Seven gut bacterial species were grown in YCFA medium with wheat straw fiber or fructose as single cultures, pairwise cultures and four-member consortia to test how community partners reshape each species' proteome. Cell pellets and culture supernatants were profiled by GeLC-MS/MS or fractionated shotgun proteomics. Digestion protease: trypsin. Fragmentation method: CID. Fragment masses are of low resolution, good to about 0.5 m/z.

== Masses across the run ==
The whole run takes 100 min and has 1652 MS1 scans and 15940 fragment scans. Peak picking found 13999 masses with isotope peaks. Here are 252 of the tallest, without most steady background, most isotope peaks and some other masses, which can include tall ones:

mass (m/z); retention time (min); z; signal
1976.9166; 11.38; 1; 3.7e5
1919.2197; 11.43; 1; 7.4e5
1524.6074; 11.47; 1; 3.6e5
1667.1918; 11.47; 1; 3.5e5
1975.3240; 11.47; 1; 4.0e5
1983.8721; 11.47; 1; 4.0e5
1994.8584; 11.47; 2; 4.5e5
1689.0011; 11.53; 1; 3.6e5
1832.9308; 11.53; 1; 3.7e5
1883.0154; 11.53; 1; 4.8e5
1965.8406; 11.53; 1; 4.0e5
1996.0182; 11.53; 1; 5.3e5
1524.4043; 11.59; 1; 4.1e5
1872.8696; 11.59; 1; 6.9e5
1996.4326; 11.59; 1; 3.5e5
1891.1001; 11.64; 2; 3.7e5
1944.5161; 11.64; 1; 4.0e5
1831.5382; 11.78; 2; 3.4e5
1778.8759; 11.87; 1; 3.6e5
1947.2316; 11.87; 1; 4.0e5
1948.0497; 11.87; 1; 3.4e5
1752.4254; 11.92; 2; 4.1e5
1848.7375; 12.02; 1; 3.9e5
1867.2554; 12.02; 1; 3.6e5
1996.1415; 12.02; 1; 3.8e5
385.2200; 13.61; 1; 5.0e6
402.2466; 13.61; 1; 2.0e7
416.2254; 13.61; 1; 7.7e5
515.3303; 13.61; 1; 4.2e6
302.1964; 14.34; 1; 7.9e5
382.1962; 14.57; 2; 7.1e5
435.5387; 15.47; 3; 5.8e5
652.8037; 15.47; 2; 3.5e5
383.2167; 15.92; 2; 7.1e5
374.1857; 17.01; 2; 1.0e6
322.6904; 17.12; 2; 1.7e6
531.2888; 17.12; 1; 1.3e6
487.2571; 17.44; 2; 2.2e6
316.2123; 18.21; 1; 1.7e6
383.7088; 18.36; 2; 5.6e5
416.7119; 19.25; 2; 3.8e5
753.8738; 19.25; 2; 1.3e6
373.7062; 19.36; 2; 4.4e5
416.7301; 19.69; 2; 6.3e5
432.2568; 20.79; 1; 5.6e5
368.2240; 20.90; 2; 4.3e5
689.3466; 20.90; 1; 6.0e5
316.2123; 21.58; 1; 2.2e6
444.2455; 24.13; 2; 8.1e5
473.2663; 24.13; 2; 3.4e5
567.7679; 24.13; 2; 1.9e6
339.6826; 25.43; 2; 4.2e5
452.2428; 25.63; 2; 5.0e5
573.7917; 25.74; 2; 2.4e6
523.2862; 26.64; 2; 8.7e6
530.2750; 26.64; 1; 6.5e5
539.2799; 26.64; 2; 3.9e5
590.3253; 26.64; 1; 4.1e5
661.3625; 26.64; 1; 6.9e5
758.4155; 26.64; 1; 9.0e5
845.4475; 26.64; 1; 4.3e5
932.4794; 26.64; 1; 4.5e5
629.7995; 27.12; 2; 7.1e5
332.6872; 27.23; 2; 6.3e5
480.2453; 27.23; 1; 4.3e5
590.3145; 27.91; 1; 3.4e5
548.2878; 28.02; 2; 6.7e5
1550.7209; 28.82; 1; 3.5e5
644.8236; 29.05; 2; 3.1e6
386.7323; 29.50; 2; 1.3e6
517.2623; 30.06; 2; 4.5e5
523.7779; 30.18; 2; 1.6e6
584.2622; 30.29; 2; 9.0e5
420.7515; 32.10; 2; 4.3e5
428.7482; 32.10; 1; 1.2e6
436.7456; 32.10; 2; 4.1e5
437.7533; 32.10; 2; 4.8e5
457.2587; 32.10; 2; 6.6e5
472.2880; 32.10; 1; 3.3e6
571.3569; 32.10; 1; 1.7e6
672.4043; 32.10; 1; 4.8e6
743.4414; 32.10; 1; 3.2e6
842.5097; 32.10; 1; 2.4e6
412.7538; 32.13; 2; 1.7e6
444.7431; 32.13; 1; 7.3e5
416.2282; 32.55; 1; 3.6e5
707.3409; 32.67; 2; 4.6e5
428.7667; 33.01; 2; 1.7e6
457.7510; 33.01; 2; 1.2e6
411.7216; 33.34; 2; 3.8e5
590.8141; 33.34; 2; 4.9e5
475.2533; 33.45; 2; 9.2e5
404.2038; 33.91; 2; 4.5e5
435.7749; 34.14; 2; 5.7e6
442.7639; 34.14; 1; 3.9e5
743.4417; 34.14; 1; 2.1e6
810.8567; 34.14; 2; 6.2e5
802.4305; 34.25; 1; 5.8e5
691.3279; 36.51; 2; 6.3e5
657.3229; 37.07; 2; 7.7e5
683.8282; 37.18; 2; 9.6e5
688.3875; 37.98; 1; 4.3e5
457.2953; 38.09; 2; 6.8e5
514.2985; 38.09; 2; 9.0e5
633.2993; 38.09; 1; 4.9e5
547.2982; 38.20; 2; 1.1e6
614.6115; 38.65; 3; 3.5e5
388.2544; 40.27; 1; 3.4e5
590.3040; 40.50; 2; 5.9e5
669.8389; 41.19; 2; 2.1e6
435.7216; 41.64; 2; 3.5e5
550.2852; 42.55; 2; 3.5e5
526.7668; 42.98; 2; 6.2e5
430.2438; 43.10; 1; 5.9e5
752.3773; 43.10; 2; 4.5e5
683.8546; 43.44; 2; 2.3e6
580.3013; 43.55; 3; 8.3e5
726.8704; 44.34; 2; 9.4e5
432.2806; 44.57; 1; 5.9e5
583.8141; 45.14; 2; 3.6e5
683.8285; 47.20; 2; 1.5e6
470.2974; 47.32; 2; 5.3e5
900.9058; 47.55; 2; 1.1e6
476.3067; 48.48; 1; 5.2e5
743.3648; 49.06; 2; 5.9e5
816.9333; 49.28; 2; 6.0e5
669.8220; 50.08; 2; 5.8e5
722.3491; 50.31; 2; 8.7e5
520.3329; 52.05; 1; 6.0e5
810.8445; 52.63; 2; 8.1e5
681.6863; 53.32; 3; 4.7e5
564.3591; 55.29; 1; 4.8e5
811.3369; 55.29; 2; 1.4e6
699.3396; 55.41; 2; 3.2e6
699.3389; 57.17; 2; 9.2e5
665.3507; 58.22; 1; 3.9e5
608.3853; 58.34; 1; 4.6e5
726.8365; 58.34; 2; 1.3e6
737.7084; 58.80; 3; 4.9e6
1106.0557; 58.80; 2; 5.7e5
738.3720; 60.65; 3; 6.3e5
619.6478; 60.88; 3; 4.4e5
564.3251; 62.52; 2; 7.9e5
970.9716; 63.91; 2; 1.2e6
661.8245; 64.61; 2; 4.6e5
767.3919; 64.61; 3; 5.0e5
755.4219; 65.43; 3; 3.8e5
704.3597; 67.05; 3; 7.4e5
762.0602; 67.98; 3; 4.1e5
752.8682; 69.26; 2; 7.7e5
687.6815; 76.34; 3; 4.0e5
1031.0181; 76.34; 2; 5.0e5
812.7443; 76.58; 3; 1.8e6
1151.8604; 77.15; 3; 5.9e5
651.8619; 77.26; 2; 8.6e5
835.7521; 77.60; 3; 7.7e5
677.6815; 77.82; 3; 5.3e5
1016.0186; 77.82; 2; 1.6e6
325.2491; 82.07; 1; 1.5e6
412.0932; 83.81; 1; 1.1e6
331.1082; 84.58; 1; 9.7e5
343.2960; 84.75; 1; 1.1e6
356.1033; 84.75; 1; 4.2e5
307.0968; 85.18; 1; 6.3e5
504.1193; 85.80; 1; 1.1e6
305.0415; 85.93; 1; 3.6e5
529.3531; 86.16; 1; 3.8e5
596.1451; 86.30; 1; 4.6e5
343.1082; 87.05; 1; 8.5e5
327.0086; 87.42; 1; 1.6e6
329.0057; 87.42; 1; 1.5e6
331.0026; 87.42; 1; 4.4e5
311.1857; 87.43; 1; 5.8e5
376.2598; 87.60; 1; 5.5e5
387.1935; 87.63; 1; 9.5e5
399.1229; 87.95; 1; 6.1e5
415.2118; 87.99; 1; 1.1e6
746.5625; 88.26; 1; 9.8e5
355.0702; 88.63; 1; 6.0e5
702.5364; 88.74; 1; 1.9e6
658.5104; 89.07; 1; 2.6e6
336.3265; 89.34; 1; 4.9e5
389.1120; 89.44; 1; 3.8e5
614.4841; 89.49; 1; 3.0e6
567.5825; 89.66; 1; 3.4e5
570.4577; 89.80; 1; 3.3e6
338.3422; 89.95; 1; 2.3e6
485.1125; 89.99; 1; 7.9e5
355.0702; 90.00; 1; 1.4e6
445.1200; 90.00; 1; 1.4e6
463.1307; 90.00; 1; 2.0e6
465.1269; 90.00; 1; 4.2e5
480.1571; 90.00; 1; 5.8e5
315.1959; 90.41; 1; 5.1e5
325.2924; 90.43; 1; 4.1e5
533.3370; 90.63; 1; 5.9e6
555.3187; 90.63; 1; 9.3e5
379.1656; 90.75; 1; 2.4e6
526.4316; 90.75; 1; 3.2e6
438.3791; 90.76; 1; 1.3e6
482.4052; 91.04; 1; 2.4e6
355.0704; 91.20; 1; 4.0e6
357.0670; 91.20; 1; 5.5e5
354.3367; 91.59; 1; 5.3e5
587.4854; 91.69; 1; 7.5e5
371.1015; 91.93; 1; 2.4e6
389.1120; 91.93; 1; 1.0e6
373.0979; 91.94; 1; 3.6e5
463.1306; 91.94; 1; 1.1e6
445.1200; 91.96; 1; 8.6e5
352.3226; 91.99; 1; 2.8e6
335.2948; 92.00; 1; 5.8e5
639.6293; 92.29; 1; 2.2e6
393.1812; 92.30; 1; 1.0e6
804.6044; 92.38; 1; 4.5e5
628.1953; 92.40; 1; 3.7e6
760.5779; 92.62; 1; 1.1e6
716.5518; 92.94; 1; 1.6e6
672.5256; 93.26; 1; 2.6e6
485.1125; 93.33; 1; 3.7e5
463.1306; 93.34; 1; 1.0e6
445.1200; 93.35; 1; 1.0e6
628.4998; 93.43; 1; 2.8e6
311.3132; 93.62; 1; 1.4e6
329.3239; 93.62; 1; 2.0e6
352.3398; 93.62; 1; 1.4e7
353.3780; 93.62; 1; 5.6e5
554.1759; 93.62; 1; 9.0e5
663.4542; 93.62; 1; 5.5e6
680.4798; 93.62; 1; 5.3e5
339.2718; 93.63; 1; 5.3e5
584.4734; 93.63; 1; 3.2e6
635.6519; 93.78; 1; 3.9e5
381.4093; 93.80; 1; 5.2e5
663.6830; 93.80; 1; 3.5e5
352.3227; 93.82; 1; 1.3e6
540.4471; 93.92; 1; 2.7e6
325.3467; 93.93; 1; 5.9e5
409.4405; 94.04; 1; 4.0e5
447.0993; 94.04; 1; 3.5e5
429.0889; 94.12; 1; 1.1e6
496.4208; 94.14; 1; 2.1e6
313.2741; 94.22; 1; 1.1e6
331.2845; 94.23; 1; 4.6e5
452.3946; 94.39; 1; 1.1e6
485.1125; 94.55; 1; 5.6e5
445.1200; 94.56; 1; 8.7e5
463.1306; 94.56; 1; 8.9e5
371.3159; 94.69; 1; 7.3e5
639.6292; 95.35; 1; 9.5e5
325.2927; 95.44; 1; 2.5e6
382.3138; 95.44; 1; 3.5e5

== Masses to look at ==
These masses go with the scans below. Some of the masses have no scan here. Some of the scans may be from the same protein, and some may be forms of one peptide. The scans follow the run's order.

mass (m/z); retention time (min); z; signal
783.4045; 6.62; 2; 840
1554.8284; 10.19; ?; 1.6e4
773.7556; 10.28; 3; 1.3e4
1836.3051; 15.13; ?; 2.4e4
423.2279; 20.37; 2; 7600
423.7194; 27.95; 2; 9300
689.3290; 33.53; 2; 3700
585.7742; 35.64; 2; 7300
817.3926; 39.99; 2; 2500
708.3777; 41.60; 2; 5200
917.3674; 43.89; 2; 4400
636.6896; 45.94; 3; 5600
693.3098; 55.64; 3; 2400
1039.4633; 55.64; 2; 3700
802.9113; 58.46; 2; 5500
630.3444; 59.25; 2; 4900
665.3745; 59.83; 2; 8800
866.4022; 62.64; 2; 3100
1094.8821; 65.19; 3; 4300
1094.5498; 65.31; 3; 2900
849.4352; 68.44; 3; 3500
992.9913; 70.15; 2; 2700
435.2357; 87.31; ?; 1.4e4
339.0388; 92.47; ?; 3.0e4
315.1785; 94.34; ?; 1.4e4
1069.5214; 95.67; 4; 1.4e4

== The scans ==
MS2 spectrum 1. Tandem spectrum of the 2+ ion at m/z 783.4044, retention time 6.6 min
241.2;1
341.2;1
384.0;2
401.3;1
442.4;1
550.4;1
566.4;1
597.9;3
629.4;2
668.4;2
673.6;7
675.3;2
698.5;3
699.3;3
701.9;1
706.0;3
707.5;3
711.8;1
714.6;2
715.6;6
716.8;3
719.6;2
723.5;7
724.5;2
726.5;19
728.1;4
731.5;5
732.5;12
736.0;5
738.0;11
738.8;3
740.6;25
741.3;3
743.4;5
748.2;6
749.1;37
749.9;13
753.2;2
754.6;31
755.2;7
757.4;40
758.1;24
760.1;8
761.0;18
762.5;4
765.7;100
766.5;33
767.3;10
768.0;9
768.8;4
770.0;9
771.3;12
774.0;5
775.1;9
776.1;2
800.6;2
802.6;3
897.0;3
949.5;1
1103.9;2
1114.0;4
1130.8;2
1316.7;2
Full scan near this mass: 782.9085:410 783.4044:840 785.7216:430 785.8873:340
Best hit: not identified

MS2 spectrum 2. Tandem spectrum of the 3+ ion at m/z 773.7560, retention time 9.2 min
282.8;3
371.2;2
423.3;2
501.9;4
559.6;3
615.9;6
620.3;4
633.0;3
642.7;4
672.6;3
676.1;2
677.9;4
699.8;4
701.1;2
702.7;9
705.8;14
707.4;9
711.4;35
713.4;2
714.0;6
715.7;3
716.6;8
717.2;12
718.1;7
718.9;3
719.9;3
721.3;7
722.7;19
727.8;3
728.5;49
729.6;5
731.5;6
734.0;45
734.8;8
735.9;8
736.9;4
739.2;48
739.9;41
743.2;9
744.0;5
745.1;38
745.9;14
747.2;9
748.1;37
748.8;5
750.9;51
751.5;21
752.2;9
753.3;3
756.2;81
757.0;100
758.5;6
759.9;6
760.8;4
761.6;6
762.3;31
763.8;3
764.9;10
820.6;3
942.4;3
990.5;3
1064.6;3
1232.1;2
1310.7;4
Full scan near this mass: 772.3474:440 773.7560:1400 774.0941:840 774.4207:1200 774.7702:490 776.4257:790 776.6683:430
Best hit: unknown

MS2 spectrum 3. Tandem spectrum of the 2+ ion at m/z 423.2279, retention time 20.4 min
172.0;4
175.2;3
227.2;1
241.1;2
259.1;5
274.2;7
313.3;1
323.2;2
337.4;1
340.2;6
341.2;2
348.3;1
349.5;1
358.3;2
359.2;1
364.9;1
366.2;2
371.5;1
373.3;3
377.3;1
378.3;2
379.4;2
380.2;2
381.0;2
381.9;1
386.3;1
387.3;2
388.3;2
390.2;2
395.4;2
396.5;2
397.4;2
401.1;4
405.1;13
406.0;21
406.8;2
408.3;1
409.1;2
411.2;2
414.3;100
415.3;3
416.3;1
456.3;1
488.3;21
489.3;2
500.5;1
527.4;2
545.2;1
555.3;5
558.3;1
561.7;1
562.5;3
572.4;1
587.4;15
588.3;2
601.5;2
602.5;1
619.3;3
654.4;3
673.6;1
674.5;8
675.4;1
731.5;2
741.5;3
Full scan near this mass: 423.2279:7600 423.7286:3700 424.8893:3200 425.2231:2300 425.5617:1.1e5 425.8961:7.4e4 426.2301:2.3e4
Best hit: NGSVDVVR (0.99)
What each peak is: 172.0 b2, 175.2 y1, 241.1 b3-H2O, 259.1 b3, 274.2 y2, 340.2 b4-H2O, 358.3 b4, 373.3 y3, 414.3 parent-H2O^2, 488.3 y4, 489.3 y4+i, 555.3 b6-NH3, 587.4 y5, 588.3 y5+i, 654.4 b7-NH3, 674.5 y6, 675.4 y6+i, 731.5 y7

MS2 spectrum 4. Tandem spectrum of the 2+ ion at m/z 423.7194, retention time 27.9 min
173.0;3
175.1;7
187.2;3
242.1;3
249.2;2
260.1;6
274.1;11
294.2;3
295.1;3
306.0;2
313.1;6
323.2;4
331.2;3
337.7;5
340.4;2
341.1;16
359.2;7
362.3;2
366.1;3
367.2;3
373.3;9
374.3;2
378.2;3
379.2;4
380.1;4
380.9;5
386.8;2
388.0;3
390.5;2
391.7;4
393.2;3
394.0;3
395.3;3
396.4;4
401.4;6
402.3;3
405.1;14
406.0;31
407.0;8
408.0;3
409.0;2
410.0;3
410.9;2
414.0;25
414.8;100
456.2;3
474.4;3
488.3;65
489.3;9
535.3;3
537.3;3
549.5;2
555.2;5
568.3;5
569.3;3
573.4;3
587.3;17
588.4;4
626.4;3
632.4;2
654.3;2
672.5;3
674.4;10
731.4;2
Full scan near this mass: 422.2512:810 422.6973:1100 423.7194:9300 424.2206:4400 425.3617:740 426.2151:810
Compared with scan 3, the neutral mass is about 0.98 Da heavier. The peaks in common include that scan's y1, y2, y3, y4, y5, y6 and y7.
Best hit: N(+0.98)GSVDVVR (0.99)
What each peak is: 173.0 b2, 175.1 y1, 242.1 b3-H2O, 260.1 b3, 274.1 y2, 341.1 b4-H2O, 359.2 b4, 373.3 y3, 374.3 y3+i, 414.8 parent-H2O^2, 456.2 b5-H2O, 488.3 y4, 489.3 y4+i, 573.4 b6, 587.3 y5, 588.4 y5+i, 654.3 b7-H2O, 674.4 y6, 731.4 y7

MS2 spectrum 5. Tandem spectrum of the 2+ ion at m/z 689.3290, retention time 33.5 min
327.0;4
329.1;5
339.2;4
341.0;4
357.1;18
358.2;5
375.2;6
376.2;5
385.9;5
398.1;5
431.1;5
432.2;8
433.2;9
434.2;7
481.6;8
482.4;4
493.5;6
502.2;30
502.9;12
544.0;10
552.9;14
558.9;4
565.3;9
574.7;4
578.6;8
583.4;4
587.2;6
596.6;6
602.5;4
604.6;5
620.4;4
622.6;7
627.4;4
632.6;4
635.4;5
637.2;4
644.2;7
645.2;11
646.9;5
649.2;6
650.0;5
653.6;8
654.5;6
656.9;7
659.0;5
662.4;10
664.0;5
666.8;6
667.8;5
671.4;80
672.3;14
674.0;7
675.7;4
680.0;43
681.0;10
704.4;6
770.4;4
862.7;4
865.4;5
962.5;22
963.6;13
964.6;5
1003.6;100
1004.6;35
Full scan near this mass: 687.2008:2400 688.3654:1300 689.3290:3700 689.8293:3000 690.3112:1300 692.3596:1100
Best hit: ADSTPDSSELVTR (0.70)
What each peak is: 357.1 b4-H2O, 502.2 y9^2, 544.0 y10-H2O^2, 552.9 y10^2, 680.0 parent-H2O^2, 704.4 y6, 1003.6 y9, 1004.6 y9+i

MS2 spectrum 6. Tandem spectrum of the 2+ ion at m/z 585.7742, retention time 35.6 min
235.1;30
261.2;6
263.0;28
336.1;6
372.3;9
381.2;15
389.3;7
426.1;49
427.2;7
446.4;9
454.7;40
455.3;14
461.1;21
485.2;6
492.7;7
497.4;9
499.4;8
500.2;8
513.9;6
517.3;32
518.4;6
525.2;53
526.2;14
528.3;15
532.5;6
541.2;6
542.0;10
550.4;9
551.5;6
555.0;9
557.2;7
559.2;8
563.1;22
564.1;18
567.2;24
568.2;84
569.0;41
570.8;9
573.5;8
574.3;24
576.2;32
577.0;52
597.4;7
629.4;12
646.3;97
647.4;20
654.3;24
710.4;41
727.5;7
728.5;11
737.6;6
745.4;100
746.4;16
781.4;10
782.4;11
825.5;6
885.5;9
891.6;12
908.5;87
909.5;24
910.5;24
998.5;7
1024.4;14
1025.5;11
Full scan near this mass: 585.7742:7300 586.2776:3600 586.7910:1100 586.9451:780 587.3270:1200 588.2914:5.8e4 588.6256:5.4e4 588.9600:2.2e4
Best hit: DFYVEQQNK (0.99)
What each peak is: 235.1 a2, 261.2 y2, 263.0 b2, 372.3 y3-NH3, 389.3 y3, 426.1 b3, 427.2 b3+i, 454.7 y7^2, 517.3 y4, 518.4 y4+i, 525.2 b4, 526.2 b4+i, 528.3 y8^2, 577.0 parent-H2O^2, 646.3 y5, 647.4 y5+i, 654.3 b5, 745.4 y6, 746.4 y6+i, 782.4 b6, 908.5 y7, 909.5 y7+i, 1024.4 b8, 1025.5 b8+i

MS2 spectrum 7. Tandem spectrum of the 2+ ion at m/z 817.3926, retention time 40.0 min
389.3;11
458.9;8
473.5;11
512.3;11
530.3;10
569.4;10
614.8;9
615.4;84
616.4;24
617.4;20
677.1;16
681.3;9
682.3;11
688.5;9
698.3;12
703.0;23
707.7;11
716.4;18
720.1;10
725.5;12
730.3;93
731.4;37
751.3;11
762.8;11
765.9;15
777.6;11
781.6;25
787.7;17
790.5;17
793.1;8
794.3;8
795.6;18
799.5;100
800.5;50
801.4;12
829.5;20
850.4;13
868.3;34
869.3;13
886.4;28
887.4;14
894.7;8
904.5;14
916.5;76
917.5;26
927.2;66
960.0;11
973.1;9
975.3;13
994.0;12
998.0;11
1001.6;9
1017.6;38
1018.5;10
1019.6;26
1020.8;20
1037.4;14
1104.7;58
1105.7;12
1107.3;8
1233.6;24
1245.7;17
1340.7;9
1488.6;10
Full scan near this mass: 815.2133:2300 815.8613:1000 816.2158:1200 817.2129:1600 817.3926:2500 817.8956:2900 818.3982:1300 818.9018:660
Best hit: ALSEESTSVDPELEK (0.99)
What each peak is: 389.3 y3, 458.9 y8^2, 512.3 b5-H2O, 530.3 b5, 615.4 y5, 616.4 y5+i, 617.4 b6, 725.5 y13^2, 730.3 y6, 731.4 y6+i, 829.5 y7, 904.5 b9, 916.5 y8, 917.5 y8+i, 1001.6 b10-H2O, 1017.6 y9, 1018.5 y9+i, 1019.6 b10, 1104.7 y10, 1105.7 y10+i, 1233.6 y11, 1245.7 b12, 1340.7 b13-H2O

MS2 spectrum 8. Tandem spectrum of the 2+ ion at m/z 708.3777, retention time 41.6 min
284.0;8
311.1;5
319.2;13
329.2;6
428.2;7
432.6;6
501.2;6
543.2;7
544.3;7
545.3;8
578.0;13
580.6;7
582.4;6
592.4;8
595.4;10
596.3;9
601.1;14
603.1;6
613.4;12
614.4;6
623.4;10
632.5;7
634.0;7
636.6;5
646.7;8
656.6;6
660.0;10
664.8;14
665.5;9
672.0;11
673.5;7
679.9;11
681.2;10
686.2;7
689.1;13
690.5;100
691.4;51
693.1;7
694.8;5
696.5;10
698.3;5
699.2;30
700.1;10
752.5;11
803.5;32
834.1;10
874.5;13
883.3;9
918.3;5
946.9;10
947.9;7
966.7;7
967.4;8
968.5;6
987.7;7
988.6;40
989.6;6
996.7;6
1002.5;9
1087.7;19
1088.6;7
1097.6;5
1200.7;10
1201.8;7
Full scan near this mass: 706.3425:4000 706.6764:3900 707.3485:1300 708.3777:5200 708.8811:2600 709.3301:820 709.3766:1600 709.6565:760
Best hit: NTLVNAGQDALTAK (0.99)
What each peak is: 311.1 b3-H2O, 319.2 y3, 329.2 b3, 428.2 b4, 544.3 y11^2, 595.4 b6-H2O, 601.1 y12^2, 613.4 b6, 614.4 b6+i, 803.5 y8, 874.5 y9, 966.7 b10-H2O, 967.4 b10-NH3, 988.6 y10, 989.6 y10+i, 1087.7 y11, 1088.6 y11+i, 1097.6 b11, 1200.7 y12, 1201.8 y12+i

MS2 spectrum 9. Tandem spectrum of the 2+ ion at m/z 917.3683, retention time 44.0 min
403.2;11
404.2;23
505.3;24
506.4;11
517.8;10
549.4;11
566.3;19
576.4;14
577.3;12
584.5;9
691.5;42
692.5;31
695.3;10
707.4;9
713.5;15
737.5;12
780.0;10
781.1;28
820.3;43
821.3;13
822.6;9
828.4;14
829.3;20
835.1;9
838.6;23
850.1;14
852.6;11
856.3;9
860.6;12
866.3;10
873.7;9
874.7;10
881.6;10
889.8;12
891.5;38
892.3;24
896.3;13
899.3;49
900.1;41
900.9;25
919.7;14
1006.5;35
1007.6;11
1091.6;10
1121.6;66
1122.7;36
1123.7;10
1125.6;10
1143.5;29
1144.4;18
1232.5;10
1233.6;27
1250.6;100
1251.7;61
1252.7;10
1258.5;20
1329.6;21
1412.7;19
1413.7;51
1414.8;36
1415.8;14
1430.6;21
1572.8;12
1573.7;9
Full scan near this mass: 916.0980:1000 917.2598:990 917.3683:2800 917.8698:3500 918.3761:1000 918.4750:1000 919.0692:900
Best hit: SADFYEDDAEDATAADK (0.99)
What each peak is: 403.2 b4-H2O, 404.2 y4 or b4-NH3, 505.3 y5, 506.4 y5+i, 566.3 b5-H2O, 576.4 y6, 691.5 y7, 695.3 b6-H2O, 707.4 y13^2, 713.5 b6, 781.1 y14^2, 820.3 y8, 821.3 y8+i, 828.4 b7, 838.6 y15^2, 891.5 y9, 892.3 y9+i, 1006.5 y10, 1007.6 y10+i, 1121.6 y11, 1122.7 y11+i, 1143.5 b10, 1144.4 b10+i, 1233.6 y12-NH3, 1250.6 y12, 1251.7 y12+i, 1258.5 b11, 1329.6 b12, 1413.7 y13, 1414.8 y13+i, 1430.6 b13, 1572.8 b15, 1573.7 b15+i

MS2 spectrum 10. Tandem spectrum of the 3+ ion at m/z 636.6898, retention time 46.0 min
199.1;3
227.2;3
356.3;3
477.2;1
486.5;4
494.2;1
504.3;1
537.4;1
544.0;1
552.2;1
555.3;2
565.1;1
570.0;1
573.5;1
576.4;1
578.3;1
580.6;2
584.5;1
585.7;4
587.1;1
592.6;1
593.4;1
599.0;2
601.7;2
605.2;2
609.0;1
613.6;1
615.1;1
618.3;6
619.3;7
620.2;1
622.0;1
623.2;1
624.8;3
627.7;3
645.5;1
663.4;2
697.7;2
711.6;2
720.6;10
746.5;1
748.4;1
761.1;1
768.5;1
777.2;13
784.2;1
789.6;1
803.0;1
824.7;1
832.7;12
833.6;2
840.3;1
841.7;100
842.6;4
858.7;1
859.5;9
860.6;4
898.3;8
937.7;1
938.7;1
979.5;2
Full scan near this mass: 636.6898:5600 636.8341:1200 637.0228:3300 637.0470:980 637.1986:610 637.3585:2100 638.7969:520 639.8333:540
Best hit: IIEINRPTPQTLEVER (0.99)
What each peak is: 199.1 a2, 227.2 b2, 356.3 b3, 486.5 y8^2, 585.7 y10^2, 663.4 y11^2, 720.6 y12^2, 777.2 y13^2, 832.7 y14-H2O^2, 841.7 y14^2, 898.3 y15^2

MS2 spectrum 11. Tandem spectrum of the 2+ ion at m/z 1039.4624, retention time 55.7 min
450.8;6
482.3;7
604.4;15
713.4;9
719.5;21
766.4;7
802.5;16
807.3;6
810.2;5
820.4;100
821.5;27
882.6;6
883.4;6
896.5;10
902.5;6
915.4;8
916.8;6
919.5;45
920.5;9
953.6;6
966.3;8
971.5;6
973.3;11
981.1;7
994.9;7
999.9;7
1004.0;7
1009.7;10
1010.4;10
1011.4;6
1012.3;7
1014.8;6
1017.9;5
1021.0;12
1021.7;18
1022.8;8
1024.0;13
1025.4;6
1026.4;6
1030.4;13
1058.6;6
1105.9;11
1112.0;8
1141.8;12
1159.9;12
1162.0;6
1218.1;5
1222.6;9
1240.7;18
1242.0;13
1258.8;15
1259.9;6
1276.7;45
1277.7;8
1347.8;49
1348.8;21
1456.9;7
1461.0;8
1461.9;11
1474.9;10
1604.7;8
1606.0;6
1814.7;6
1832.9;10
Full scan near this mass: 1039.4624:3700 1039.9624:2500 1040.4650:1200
Best hit: GSAEEGSLADELVTDNEDAR (0.99)
What each peak is: 604.4 y5, 713.4 b8-H2O, 719.5 y6, 802.5 b9, 820.4 y7, 821.5 y7+i, 902.5 y8-NH3, 919.5 y8, 920.5 y8+i, 1030.4 parent-H2O^2, 1141.8 b12-H2O, 1240.7 b13-H2O, 1258.8 b13, 1259.9 b13+i, 1276.7 y11, 1277.7 y11+i, 1347.8 y12, 1348.8 y12+i, 1456.9 b15-H2O, 1461.0 y13, 1474.9 b15, 1832.9 b18

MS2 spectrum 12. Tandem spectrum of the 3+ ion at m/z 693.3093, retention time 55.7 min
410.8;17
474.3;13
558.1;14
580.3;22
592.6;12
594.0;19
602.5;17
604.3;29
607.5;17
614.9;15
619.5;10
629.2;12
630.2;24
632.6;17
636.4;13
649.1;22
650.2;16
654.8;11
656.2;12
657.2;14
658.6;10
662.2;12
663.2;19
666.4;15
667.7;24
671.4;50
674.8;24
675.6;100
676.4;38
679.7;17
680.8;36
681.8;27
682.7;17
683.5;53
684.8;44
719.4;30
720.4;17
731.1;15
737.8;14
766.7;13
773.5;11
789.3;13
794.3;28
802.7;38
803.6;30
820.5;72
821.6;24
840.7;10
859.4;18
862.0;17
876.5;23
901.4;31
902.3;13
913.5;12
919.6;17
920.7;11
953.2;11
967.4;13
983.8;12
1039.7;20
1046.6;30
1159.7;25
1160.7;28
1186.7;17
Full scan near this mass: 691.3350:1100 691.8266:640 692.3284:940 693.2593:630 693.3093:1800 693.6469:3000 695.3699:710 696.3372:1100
The same neutral mass as scan 11, in a different charge state and at about the same time. The peaks in common include that scan's y5, y6, y7 and y8.
Best hit: GSAEEGSLADELVTDNEDAR (0.90)
What each peak is: 474.3 b5, 580.3 b12^2, 604.3 y5, 630.2 b13^2 or y11-H2O^2, 671.4 b14-H2O^2, 680.8 b14^2, 719.4 y6, 720.4 y6+i, 731.1 y13^2, 802.7 b9 or y15^2, 820.5 y7, 821.6 y7+i, 919.6 y8, 920.7 y8+i, 1046.6 b11, 1159.7 b12

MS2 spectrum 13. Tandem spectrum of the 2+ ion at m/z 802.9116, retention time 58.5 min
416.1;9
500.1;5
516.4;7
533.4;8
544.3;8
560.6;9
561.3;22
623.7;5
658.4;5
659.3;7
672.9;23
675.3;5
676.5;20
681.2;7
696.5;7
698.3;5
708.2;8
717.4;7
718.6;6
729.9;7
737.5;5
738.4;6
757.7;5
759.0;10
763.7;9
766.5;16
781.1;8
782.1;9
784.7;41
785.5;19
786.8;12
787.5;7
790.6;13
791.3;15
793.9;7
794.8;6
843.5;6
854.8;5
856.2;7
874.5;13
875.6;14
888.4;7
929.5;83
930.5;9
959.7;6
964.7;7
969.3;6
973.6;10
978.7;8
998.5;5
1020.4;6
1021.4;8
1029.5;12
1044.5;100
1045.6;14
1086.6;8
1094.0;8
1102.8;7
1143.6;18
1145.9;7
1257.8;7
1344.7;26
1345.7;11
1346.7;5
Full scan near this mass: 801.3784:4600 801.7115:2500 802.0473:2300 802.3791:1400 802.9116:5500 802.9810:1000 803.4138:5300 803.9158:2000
Best hit: FISNVDPDDATAVLK (0.99)
What each peak is: 533.4 a5, 544.3 b5-NH3, 561.3 b5, 658.4 b6-H2O, 659.3 b6-NH3, 672.9 y13^2, 676.5 b6, 717.4 y7, 793.9 parent-H2O^2, 888.4 b8, 929.5 y9, 930.5 y9+i, 1044.5 y10, 1045.6 y10+i, 1143.6 y11, 1257.8 y12, 1344.7 y13, 1345.7 b13, 1346.7 b13+i

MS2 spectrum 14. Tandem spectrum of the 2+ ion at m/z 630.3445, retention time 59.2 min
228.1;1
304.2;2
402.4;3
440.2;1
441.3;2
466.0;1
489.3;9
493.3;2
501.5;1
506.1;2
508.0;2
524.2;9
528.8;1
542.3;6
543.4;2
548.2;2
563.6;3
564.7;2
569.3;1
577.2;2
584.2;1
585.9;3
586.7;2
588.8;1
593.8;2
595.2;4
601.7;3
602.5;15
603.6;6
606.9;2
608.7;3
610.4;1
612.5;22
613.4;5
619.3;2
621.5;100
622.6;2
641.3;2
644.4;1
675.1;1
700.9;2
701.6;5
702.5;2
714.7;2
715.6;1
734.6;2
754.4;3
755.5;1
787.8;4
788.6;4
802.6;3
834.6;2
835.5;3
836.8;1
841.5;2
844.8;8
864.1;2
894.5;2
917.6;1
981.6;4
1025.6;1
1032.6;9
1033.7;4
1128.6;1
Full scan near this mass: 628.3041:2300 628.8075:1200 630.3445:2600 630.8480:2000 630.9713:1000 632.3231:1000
Best hit: QVDDTVLSALAK (0.99)
What each peak is: 402.4 y4, 489.3 y5, 542.3 b5-NH3, 543.4 b5-NH3+i, 602.5 y6, 603.6 y6+i, 621.5 parent-H2O^2, 641.3 b6-NH3, 701.6 y7, 702.5 y7+i, 802.6 y8, 1032.6 y10, 1033.7 y10+i

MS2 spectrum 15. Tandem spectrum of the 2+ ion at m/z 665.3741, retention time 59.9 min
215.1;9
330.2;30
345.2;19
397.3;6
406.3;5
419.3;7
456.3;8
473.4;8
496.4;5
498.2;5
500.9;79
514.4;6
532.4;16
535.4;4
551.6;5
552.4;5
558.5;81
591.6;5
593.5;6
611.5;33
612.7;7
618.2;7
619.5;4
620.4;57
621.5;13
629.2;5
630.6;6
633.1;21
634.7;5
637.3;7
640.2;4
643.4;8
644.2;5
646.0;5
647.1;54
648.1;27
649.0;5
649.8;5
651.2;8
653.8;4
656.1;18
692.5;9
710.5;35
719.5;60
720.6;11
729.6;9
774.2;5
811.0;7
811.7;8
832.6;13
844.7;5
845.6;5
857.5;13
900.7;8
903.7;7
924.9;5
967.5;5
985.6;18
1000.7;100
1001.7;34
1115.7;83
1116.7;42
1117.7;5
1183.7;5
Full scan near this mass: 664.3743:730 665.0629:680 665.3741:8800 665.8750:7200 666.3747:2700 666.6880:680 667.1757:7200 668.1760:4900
Best hit: TLDPALVFQPTK (0.99)
What each peak is: 215.1 b2, 330.2 b3, 345.2 y3, 456.3 y4-NH3, 473.4 y4, 498.2 b5, 500.9 y9^2, 558.5 y10^2, 593.5 b6-H2O, 611.5 b6, 620.4 y5, 621.5 y5+i, 692.5 b7-H2O, 710.5 b7, 719.5 y6, 720.6 y6+i, 832.6 y7, 857.5 b8, 903.7 y8, 967.5 b9-H2O, 985.6 b9, 1000.7 y9, 1001.7 y9+i, 1115.7 y10, 1116.7 y10+i, 1183.7 b11

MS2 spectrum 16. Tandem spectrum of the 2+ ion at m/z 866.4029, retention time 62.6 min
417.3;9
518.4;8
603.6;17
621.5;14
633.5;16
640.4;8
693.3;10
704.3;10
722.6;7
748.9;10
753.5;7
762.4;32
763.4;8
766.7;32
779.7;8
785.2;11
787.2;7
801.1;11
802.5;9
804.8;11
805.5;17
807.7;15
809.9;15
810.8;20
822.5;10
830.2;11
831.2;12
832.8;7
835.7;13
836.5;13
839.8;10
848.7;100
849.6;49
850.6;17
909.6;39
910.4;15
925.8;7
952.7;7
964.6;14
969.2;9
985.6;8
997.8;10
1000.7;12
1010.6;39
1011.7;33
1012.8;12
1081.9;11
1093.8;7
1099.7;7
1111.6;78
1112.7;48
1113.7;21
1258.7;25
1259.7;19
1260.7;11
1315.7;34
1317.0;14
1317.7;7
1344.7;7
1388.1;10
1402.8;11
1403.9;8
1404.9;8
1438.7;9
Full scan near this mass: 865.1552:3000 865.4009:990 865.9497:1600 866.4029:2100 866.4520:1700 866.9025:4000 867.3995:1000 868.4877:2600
Best hit: LSESGFTTFEDEIEK (0.99)
What each peak is: 417.3 b4, 518.4 y4, 621.5 b6, 633.5 y5, 722.6 b7, 762.4 y6, 763.4 y6+i, 766.7 y13^2, 801.1 y14-H2O^2, 805.5 b8-H2O, 909.6 y7, 910.4 y7+i, 952.7 b9-H2O, 1010.6 y8, 1093.8 y9-H2O, 1099.7 b10, 1111.6 y9, 1112.7 y9+i, 1258.7 y10, 1259.7 y10+i, 1315.7 y11, 1402.8 y12, 1403.9 y12+i, 1438.7 b13-H2O

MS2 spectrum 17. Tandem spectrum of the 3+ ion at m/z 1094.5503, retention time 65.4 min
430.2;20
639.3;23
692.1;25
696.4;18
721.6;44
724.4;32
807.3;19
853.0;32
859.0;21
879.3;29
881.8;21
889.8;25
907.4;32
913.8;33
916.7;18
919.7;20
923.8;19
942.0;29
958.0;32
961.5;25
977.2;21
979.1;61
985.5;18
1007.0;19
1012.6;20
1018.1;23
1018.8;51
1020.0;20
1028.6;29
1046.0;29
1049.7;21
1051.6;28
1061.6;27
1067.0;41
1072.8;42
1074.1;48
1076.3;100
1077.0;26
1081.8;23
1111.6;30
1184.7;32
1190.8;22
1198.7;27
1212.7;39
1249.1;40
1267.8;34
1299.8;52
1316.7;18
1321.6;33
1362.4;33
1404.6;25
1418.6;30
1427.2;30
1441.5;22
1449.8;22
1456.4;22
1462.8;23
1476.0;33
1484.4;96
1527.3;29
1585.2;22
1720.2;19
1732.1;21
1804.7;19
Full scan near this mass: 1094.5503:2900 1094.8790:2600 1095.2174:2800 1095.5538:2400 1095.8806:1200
Best hit: AFEVKPDNAIIATYAGTGYSVQAQNIEDPAK (0.90)
What each peak is: 430.2 y4, 881.8 b17^2, 979.1 y28^3, 985.5 y9, 1007.0 y19^2, 1076.3 b21-H2O^2, 1184.7 b23^2, 1198.7 b11, 1212.7 y11, 1249.1 b24^2, 1299.8 y12, 1362.4 b26^2, 1418.6 y27^2, 1462.8 y13, 1484.4 b28^2

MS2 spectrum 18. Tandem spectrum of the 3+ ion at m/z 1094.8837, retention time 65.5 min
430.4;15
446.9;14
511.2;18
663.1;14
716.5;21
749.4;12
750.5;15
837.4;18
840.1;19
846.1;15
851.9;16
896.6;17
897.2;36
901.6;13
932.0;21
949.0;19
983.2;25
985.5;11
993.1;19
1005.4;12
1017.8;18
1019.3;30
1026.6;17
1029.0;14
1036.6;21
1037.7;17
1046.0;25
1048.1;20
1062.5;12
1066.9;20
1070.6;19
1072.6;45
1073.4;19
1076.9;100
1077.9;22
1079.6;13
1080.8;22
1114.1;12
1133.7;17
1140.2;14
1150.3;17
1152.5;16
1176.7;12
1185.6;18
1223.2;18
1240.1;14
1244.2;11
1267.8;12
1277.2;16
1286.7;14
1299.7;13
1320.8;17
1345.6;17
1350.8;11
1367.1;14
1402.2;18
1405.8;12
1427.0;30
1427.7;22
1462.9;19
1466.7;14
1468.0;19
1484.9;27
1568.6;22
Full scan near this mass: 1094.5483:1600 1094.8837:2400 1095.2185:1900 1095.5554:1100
Best hit: AFEVKPDNAIIATYAGTGYSVQAQNIEDPAK with an M+1 precursor (0.40)
What each peak is: 430.4 y4, 901.6 b8 or b18-H2O^2, 983.2 b19-H2O^2, 985.5 y9, 1026.6 b20-H2O^2, 1140.2 b22-H2O^2, 1299.7 y12, 1427.0 b27^2, 1462.9 y13, 1468.0 y28^2, 1568.6 b30^2

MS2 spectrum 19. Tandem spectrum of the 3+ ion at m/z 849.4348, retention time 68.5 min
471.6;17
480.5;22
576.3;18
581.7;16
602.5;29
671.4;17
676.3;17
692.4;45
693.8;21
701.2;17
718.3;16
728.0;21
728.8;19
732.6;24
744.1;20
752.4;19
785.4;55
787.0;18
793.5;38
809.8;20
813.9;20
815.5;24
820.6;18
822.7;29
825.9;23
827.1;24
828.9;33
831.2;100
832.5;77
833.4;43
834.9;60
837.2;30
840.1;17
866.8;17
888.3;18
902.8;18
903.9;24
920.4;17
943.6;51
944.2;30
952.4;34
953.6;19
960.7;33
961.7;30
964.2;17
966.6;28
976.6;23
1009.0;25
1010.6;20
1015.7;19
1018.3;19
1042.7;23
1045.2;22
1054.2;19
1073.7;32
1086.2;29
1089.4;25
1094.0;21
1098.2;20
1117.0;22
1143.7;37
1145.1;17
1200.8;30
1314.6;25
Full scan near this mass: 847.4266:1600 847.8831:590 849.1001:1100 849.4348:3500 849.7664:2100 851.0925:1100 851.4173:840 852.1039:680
Best hit: LVDLALNDFNAQSAIQTENQVNK with an M+1 precursor (0.75)
What each peak is: 602.5 y5, 692.4 b13-H2O^2, 793.5 b15^2, 815.5 y7-NH3, 960.7 y8, 1073.7 y9, 1094.0 b20^2, 1314.6 b12

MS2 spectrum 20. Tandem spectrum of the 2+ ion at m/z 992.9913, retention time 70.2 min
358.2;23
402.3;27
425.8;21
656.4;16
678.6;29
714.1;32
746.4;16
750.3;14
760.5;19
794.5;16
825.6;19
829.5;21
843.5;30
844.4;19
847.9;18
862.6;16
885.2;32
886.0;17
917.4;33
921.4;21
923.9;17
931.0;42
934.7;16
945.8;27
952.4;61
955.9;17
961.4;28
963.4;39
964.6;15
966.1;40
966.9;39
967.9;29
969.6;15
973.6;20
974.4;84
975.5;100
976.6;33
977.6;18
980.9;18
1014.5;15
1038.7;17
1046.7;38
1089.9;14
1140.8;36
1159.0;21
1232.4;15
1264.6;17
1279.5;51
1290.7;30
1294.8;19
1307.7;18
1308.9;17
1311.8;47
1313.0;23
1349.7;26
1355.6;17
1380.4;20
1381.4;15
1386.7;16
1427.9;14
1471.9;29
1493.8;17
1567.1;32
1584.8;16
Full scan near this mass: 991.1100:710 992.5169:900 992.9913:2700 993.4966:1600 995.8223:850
Best hit: QVM(+15.99)ALDGNYDLAYIGIGR (0.90)
What each peak is: 358.2 b3-NH3, 402.3 y4, 656.4 b6-H2O, 678.6 y6, 714.1 y13^2, 862.6 y8, 1140.8 y10, 1290.7 b12-NH3, 1294.8 y12-NH3, 1307.7 b12, 1311.8 y12, 1313.0 y12+i

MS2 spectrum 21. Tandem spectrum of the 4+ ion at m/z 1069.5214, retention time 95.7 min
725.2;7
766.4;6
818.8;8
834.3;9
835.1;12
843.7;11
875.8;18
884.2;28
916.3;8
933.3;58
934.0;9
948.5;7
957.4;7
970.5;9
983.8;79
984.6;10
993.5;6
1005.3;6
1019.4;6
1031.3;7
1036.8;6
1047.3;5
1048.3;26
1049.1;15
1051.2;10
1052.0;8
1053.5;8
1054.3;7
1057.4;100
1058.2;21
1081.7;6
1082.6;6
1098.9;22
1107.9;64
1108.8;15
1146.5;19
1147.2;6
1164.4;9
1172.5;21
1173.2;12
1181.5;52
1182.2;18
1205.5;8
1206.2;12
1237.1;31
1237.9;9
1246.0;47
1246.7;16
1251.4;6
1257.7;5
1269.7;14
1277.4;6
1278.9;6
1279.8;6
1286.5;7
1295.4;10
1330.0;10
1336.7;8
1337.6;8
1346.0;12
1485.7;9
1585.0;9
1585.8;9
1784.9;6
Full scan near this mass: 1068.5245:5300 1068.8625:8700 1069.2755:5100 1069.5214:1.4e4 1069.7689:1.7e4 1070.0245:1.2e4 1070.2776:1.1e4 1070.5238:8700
Best hit: none found

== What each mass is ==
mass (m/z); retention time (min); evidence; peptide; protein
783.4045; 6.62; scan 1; no label; -
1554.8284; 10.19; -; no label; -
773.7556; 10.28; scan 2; no label; -
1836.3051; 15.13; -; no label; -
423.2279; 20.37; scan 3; NGSVDVVR; NHL repeat-containing protein (A0A1M6F7A3)
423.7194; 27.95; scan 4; N(+0.98)GSVDVVR; NHL repeat-containing protein (A0A1M6F7A3)
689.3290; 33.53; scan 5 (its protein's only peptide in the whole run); ADSTPDSSELVTR (uncertain); AB hydrolase-1 domain-containing protein (A0A1M5ZPY6), if the peptide is right (rests on one peptide)
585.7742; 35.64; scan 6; DFYVEQQNK; pgi
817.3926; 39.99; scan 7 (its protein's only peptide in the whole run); ALSEESTSVDPELEK; cysS (rests on one peptide)
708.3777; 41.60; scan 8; NTLVNAGQDALTAK; Tetratricopeptide repeat-containing protein (A0AA37I1Q7)
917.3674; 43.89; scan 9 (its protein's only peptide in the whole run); SADFYEDDAEDATAADK; Uncharacterized conserved protein YqhQ (A0A1M5ZN85) (rests on one peptide)
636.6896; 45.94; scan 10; IIEINRPTPQTLEVER; NHL repeat-containing protein (A0A1M6F7A3)
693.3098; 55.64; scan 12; GSAEEGSLADELVTDNEDAR; Uncharacterized protein YPO0396 (A0A1M6G3Y7)
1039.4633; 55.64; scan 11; GSAEEGSLADELVTDNEDAR; Uncharacterized protein YPO0396 (A0A1M6G3Y7)
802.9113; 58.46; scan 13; FISNVDPDDATAVLK; pgi
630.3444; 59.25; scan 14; QVDDTVLSALAK; pgi
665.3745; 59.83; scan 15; TLDPALVFQPTK; NHL repeat-containing protein (A0A1M6F7A3)
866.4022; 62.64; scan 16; LSESGFTTFEDEIEK; Uncharacterized protein YPO0396 (A0A1M6G3Y7)
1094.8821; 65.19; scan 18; AFEVKPDNAIIATYAGTGYSVQAQNIEDPAK with an M+1 precursor (only a guess); Tetratricopeptide repeat-containing protein (A0AA37I1Q7), if the peptide is right
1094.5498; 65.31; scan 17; AFEVKPDNAIIATYAGTGYSVQAQNIEDPAK; Tetratricopeptide repeat-containing protein (A0AA37I1Q7)
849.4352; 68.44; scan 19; LVDLALNDFNAQSAIQTENQVNK with an M+1 precursor (uncertain); Tetratricopeptide repeat-containing protein (A0AA37I1Q7), if the peptide is right
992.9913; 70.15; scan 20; QVM(+15.99)ALDGNYDLAYIGIGR; NHL repeat-containing protein (A0A1M6F7A3)
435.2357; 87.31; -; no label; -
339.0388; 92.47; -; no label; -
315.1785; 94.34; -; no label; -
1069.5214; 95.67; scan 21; no label; -

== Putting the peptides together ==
- Scans 3, 4, 10, 15 and 20: 4 peptides of NHL repeat-containing protein (SAMN02745229_03861, A0A1M6F7A3, Butyrivibrio fibrisolvens). These scans cover residues 90-105, 162-173, 265-272 and 408-425 of its 505 residues.
- Scans 6, 13 and 14: 3 peptides of Glucose-6-phosphate isomerase (pgi, A0A1M5WR47, Butyrivibrio fibrisolvens). These scans cover residues 57-68, 118-126 and 185-199 of its 527 residues.
- Scans 8 and 17: 2 peptides of Tetratricopeptide repeat-containing protein (PRMUPPPA20_13320, A0AA37I1Q7, Xylanibacter ruminicola). These scans cover residues 142-155 and 320-350 of its 404 residues. Scans 18 and 19 may belong here too.
- Scans 11, 12 and 16: 2 peptides of Uncharacterized protein YPO0396 (SAMN02745229_04020, A0A1M6G3Y7, Butyrivibrio fibrisolvens). These scans cover residues 553-572 and 846-860 of its 1122 residues.